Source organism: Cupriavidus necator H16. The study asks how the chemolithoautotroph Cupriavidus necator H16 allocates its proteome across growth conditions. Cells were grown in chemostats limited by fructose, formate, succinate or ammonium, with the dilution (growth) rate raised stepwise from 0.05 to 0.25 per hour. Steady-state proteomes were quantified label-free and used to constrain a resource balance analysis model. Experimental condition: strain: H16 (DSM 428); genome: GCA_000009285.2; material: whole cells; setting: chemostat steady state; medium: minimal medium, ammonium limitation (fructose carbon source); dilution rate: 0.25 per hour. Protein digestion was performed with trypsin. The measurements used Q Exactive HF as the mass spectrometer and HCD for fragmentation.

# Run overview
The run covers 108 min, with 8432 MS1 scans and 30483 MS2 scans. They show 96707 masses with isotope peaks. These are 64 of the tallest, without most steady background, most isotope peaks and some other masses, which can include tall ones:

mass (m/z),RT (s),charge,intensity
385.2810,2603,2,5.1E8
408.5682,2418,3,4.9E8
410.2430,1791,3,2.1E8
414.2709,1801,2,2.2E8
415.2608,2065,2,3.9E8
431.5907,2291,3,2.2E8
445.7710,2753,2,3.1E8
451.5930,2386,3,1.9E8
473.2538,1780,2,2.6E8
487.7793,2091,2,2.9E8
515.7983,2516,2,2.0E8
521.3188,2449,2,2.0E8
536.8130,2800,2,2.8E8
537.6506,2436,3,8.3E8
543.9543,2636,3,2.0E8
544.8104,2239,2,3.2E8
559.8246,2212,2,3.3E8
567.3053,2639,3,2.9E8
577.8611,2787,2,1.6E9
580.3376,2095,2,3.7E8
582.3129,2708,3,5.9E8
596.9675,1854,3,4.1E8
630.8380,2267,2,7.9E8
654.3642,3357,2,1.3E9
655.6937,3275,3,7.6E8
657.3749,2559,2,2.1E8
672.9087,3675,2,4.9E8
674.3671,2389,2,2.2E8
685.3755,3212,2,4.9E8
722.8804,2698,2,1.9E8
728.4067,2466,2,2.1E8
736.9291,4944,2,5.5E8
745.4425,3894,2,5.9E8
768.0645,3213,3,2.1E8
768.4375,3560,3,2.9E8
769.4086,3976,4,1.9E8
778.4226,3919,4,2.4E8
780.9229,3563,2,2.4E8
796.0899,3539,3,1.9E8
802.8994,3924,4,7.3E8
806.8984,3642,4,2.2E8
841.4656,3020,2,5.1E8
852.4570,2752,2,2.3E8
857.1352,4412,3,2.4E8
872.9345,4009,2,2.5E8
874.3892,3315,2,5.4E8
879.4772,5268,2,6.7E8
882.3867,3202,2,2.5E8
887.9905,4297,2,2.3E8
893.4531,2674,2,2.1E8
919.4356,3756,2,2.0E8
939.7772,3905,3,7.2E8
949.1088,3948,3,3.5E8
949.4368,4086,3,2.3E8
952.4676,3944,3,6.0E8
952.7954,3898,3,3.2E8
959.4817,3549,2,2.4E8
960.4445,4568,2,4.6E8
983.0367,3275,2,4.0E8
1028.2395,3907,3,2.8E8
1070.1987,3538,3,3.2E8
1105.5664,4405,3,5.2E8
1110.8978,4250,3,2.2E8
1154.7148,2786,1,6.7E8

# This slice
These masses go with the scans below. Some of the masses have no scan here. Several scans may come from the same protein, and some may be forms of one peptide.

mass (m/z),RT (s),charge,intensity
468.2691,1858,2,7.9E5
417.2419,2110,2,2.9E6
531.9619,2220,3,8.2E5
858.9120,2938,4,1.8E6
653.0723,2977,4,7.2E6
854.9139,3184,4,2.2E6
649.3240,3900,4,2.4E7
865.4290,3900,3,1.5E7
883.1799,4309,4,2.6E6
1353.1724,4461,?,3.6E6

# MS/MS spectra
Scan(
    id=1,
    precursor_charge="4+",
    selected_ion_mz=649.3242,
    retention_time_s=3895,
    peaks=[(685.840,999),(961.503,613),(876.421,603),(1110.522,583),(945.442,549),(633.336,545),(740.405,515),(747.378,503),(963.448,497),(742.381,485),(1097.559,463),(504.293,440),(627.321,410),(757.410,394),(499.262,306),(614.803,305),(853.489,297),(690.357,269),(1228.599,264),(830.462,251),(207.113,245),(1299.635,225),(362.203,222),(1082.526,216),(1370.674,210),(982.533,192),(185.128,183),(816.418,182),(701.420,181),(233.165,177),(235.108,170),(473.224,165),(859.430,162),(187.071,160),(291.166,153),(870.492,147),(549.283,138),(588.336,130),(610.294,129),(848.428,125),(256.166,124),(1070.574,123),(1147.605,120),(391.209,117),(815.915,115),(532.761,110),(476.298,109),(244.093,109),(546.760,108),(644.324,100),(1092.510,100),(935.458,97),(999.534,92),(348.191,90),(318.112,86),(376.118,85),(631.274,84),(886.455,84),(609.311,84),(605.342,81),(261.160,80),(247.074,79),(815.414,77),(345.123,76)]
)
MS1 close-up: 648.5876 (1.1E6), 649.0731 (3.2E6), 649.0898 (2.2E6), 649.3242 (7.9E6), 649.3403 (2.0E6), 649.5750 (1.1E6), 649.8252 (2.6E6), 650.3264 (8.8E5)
Proposed sequence: RFSLEGGESFIAAMDELIQHAGSK with an M+1 precursor, probability 99%
Fragment ions:
* 185.128 = int IA
* 187.071 = int EG
* 207.113 = int FS-CO
* 233.165 = int FI-CO
* 235.108 = int FS
* 244.093 = int EGG
* 247.074 = int MD
* 256.166 = int IAA
* 261.160 = int FI
* 291.166 = y3+
* 318.112 = int AMD
* 348.191 = int FSL
* 362.203 = y4+
* 376.118 = int MDE
* 391.209 = b3+
* 473.224 = b9-H2O++
* 476.298 = a4+
* 499.262 = y5+
* 504.293 = b4+
* 546.760 = b10-H2O++
* 549.283 = y10++
* 605.342 = a5+
* 609.311 = y6-H2O+
* 610.294 = y6-NH3+
* 614.803 = y11++
* 627.321 = y6+
* 633.336 = b5+
* 685.840 = y13++
* 690.357 = b6+
* 740.405 = y7+
* 742.381 = y14++
* 747.378 = b7+
* 815.915 = y15++
* 816.418 = y15++ isotope
* 848.428 = a8+
* 853.489 = y8+
* 859.430 = y16++
* 876.421 = b8+
* 935.458 = a9+
* 945.442 = b9-H2O+
* 963.448 = b9+
* 982.533 = y9+
* 1082.526 = a10+
* 1092.510 = b10-H2O+
* 1097.559 = y10+
* 1110.522 = b10+
* 1228.599 = y11+
* 1299.635 = y12+
* 1370.674 = y13+

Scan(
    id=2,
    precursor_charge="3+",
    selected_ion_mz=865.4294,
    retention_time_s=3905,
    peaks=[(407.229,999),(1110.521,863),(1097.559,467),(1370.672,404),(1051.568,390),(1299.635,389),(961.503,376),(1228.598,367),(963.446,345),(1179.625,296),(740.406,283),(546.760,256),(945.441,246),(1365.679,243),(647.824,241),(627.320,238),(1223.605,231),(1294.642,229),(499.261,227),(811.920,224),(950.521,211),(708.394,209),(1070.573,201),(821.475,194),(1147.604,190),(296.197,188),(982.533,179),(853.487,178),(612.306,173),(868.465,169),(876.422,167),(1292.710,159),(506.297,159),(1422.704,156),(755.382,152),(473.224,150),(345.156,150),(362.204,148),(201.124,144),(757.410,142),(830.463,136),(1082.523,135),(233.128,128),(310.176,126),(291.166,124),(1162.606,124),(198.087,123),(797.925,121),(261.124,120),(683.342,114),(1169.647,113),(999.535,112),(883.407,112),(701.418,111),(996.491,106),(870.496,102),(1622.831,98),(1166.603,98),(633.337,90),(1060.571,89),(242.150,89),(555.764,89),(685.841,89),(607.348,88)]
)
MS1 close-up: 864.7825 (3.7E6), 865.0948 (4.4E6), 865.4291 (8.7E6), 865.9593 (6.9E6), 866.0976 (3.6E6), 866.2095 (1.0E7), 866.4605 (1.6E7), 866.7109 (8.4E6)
Proposed sequence: RFSLEGGESFIAAMDELIQHAGSK with an M+1 precursor, probability 99%
Fragment ions:
* 201.124 = int SL
* 242.150 = int IQ
* 291.166 = y3+
* 362.204 = y4+
* 473.224 = b9-H2O++
* 499.261 = y5+
* 546.760 = b10-H2O++
* 555.764 = b10++
* 612.306 = b11++
* 627.320 = y6+
* 633.337 = b5+
* 647.824 = b12++
* 683.342 = b13++
* 685.841 = y13++
* 740.406 = y7+
* 853.487 = y8+
* 876.422 = b8+
* 945.441 = b9-H2O+
* 963.446 = b9+
* 982.533 = y9+
* 1082.523 = a10+
* 1097.559 = y10+
* 1110.521 = b10+
* 1223.605 = b11+
* 1228.598 = y11+
* 1294.642 = b12+
* 1299.635 = y12+
* 1365.679 = b13+
* 1370.672 = y13+

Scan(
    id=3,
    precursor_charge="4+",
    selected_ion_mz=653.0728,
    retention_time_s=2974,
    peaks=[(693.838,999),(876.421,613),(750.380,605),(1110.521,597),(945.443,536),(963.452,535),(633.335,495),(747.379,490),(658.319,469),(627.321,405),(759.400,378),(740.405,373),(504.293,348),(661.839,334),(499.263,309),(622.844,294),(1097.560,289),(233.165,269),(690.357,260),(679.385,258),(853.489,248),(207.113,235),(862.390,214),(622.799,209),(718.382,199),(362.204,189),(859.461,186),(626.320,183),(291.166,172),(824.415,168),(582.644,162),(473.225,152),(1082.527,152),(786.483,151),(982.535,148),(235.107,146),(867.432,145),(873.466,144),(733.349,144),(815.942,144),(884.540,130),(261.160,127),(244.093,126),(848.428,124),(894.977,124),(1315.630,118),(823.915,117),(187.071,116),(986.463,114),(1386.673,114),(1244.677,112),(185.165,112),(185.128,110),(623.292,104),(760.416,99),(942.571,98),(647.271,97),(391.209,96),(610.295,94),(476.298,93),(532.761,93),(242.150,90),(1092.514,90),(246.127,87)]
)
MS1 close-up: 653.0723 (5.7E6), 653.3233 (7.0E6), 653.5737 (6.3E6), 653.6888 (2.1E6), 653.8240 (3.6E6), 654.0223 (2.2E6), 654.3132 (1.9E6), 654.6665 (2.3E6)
Proposed sequence: RFSLEGGESFIAAM(+15.99)DELIQHAGSK, probability 99%
Fragment ions:
* 185.128 = int IA
* 187.071 = int EG
* 207.113 = int FS-CO
* 233.165 = int FI-CO
* 235.107 = int FS
* 242.150 = int IQ
* 244.093 = int EGG
* 261.160 = int FI
* 291.166 = y3+
* 362.204 = y4+
* 391.209 = b3+
* 473.225 = b9-H2O++
* 476.298 = a4+
* 499.263 = y5+
* 504.293 = b4+
* 610.295 = y6-NH3+
* 622.799 = y11++
* 626.320 = y12-CH4SO++
* 627.321 = y6+
* 633.335 = b5+
* 658.319 = y12++
* 661.839 = y13-CH4SO++
* 690.357 = b6+
* 693.838 = y13++
* 718.382 = y14-CH4SO++
* 740.405 = y7+
* 747.379 = b7+
* 750.380 = y14++
* 823.915 = y15++
* 824.415 = y15++ isotope
* 848.428 = a8+
* 853.489 = y8+
* 867.432 = y16++
* 876.421 = b8+
* 945.443 = b9-H2O+
* 963.452 = b9+
* 982.535 = y9+
* 1082.527 = a10+
* 1092.514 = b10-H2O+
* 1097.560 = y10+
* 1110.521 = b10+
* 1315.630 = y12+
* 1386.673 = y13+

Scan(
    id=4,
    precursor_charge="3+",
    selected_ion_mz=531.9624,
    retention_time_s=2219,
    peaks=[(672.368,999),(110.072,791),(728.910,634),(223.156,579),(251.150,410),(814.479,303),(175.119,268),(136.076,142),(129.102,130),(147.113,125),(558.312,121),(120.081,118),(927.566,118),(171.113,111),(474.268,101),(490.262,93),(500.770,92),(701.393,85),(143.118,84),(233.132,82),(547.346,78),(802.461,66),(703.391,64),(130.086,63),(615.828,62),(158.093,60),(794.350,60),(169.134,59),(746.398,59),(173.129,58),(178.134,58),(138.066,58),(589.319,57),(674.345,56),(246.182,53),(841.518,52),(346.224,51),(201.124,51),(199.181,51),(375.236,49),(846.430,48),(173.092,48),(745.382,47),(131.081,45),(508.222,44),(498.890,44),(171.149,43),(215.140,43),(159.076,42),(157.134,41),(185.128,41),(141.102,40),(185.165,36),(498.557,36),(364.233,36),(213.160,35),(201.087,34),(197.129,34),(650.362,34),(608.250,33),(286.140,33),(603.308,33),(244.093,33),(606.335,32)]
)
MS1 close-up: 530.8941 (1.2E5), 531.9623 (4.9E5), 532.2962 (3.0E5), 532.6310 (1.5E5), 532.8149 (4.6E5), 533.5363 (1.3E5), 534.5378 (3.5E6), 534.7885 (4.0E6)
Proposed sequence: HILDRLTAAEGLER, probability 99%
Fragment ions:
* 110.072 = Imm-H
* 143.118 = int GL-CO
* 158.093 = y1-NH3+
* 171.113 = int GL
* 173.092 = int TA
* 175.119 = y1+
* 197.129 = int LT-H2O
* 201.087 = int AE
* 215.140 = int LT
* 223.156 = a2+
* 251.150 = b2+
* 346.224 = b3-H2O+
* 364.233 = b3+
* 474.268 = y4+
* 558.312 = y10++
* 589.319 = b11++
* 603.308 = y5+
* 615.828 = y11++
* 672.368 = y12++
* 674.345 = y6+
* 728.910 = y13++
* 745.382 = y7+
* 846.430 = y8+

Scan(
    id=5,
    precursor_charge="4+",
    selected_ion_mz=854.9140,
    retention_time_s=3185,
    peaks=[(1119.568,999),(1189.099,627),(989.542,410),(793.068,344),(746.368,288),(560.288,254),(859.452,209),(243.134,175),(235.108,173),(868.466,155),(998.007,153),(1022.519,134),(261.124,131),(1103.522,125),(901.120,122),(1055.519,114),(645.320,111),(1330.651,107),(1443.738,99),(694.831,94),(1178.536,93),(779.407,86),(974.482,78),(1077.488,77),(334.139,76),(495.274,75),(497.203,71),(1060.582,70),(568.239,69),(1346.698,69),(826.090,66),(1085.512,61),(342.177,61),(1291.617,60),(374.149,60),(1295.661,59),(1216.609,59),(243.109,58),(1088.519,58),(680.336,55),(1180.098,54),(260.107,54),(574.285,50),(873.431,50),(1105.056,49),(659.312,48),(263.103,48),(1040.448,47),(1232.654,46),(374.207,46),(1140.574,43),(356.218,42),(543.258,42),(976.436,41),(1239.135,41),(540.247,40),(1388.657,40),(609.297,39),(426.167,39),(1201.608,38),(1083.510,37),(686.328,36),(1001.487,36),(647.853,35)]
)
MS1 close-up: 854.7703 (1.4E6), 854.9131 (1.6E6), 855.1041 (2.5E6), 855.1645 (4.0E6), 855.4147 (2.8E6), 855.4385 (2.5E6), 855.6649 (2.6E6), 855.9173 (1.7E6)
Proposed sequence: AYFDAMQNVPAVDGSN(+0.98)GRDIPHAPIVASFAER, probability 95%
Fragment ions:
* 235.108 = b2+
* 243.109 = int QN
* 260.107 = int MQ
* 263.103 = int FD
* 334.139 = int FDA
* 342.177 = int QNV
* 374.149 = int MQN
* 426.167 = int YFD
* 495.274 = y9++
* 497.203 = b4+
* 540.247 = a5+
* 568.239 = b5+
* 609.297 = y5+
* 647.853 = y12++
* 680.336 = y6+
* 779.407 = y7+
* 793.068 = y23+++
* 826.090 = y24+++
* 859.452 = y16-H2O++
* 868.466 = y16++
* 989.542 = y9+
* 998.007 = y19++
* 1040.448 = b9+
* 1055.519 = y20++
* 1060.582 = y10+
* 1105.056 = y21++
* 1140.574 = y22++
* 1180.098 = y23-H2O++
* 1189.099 = y23++
* 1295.661 = y25++

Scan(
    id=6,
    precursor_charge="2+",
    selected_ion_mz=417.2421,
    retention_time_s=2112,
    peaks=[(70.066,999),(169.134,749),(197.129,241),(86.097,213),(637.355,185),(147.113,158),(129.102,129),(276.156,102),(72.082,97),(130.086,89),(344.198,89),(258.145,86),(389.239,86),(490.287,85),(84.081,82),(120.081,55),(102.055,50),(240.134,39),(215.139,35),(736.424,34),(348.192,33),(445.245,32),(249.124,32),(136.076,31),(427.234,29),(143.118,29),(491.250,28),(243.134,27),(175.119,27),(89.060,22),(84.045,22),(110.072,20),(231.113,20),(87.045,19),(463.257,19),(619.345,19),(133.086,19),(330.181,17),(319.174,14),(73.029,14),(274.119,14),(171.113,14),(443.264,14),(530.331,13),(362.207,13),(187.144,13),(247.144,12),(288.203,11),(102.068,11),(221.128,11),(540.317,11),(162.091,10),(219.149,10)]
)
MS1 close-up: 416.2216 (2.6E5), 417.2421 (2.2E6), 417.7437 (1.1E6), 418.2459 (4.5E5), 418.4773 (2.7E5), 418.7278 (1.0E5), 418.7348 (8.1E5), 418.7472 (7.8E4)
Proposed sequence: PVFTLEK, probability 99%
Fragment ions:
* 70.066 = Imm-P
* 72.082 = Imm-V
* 84.045 = Imm-E-H2O
* 84.081 = Imm-K-NH3
* 86.097 = Imm-L/I
* 102.055 = Imm-E
* 120.081 = Imm-F
* 129.102 = y1-H2O+
* 130.086 = y1-NH3+
* 147.113 = y1+
* 169.134 = a2+
* 187.144 = int TL-CO
* 197.129 = b2+
* 215.139 = int TL
* 219.149 = int VF-CO
* 221.128 = int FT-CO
* 231.113 = int FT-H2O
* 243.134 = int LE
* 247.144 = int VF
* 249.124 = int FT
* 258.145 = y2-H2O+
* 276.156 = y2+
* 330.181 = int VFT-H2O
* 344.198 = b3+
* 348.192 = int VFT
* 362.207 = int FTL
* 389.239 = y3+
* 427.234 = b4-H2O+
* 445.245 = b4+
* 490.287 = y4+
* 491.250 = int FTLE
* 540.317 = b5-H2O+
* 619.345 = y5-H2O+
* 637.355 = y5+
* 736.424 = y6+

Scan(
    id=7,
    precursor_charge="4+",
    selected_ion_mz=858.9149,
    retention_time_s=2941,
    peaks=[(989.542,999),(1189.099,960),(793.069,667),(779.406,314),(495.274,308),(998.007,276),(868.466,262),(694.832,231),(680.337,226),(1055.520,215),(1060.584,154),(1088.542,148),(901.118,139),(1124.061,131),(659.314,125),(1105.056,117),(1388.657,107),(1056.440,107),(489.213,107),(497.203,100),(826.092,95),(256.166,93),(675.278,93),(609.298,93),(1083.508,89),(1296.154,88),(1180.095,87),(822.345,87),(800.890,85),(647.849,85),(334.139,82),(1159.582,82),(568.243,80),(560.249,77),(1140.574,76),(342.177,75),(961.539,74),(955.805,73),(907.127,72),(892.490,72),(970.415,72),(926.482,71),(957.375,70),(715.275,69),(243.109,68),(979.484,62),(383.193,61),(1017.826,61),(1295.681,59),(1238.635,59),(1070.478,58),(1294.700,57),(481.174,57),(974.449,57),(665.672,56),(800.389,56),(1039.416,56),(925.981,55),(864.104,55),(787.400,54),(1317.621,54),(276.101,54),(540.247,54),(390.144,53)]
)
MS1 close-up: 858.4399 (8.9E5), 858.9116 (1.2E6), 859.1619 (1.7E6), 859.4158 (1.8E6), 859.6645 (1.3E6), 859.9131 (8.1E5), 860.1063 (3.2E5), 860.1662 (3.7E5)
Relative to scan 5, the neutral mass is about 16.00 Da heavier. Recurring here: that scan's y16++, y19++, y20++, y21++, y22++, y23++, y23+++ and y24+++. Shifted by that mass: that scan's b9+ to 1056.440.
Proposed sequence: AYFDAM(+15.99)QNVPAVDGSN(+0.98)GRDIPHAPIVASFAER, probability 98%
Fragment ions:
* 243.109 = int QN
* 276.101 = int M(+15.99)Q
* 334.139 = int FDA
* 342.177 = int QNV
* 383.193 = int PAVD
* 390.144 = int M(+15.99)QN
* 481.174 = int FDAM(+15.99)
* 489.213 = int M(+15.99)QNV
* 495.274 = y9++
* 497.203 = b4+
* 540.247 = a5+
* 568.243 = b5+
* 609.298 = y5+
* 647.849 = y12++
* 665.672 = y19+++
* 680.337 = y6+
* 715.275 = b6+
* 779.406 = y7+
* 793.069 = y23+++
* 800.389 = y30++++
* 826.092 = y24+++
* 864.104 = y25+++
* 868.466 = y16++
* 892.490 = y8+
* 925.981 = y17++
* 926.482 = y17++ isotope
* 955.805 = y27+++
* 957.375 = b8+
* 979.484 = y28+++
* 989.542 = y9+
* 998.007 = y19++
* 1017.826 = y29+++
* 1039.416 = b9-NH3+
* 1055.520 = y20++
* 1056.440 = b9+
* 1060.584 = y10+
* 1105.056 = y21++
* 1140.574 = y22++
* 1180.095 = y23-H2O++
* 1189.099 = y23++
* 1238.635 = y24++
* 1294.700 = y12+

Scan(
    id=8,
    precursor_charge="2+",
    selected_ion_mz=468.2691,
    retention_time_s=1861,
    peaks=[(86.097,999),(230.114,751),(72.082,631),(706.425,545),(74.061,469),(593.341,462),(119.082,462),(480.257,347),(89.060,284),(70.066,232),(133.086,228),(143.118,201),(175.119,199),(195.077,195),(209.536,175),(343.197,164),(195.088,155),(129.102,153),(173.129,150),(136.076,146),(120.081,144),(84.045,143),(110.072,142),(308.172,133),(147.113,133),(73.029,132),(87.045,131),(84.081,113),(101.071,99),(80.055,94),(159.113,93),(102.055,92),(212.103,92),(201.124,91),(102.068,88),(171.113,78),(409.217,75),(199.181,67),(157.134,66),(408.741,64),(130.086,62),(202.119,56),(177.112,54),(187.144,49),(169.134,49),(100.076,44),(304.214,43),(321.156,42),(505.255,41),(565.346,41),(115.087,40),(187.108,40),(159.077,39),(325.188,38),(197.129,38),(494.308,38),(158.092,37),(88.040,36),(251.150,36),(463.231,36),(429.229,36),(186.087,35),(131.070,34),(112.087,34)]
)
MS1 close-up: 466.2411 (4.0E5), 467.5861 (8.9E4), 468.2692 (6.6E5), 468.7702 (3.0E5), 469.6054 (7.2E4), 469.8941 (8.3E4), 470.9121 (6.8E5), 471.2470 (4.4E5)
Proposed sequence: TQLIAAYR, probability 99%
Fragment ions:
* 74.061 = a1+
* 84.045 = Imm-Q-NH3
* 86.097 = Imm-L/I
* 101.071 = Imm-Q
* 112.087 = Imm-R-NH3
* 136.076 = Imm-Y
* 158.092 = y1-NH3+
* 175.119 = y1+
* 202.119 = a2+
* 212.103 = b2-H2O+
* 230.114 = b2+
* 321.156 = y2-NH3+
* 325.188 = b3-H2O+
* 343.197 = b3+
* 409.217 = y3+
* 463.231 = y4-NH3+
* 480.257 = y4+
* 593.341 = y5+
* 706.425 = y6+

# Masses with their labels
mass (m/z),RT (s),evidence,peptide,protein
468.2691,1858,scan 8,TQLIAAYR,odhA
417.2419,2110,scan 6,PVFTLEK,odhA
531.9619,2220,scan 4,HILDRLTAAEGLER,odhA
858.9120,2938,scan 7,AYFDAM(+15.99)QNVPAVDGSN(+0.98)GRDIPHAPIVASFAER,odhA
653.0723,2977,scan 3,RFSLEGGESFIAAM(+15.99)DELIQHAGSK,odhA
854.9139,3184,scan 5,AYFDAMQNVPAVDGSN(+0.98)GRDIPHAPIVASFAER,odhA
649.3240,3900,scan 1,RFSLEGGESFIAAMDELIQHAGSK with an M+1 precursor,odhA
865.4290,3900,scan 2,RFSLEGGESFIAAMDELIQHAGSK with an M+1 precursor,odhA
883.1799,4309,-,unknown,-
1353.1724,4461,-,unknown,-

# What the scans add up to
- Scans 1, 2, 3, 4, 5, 6, 7 and 8: 5 peptides of 2-oxoglutarate dehydrogenase E1 component (odhA, Q59106). These scans cover residues 39-70, 95-102, 197-203, 206-219 and 230-253 of its 950 residues.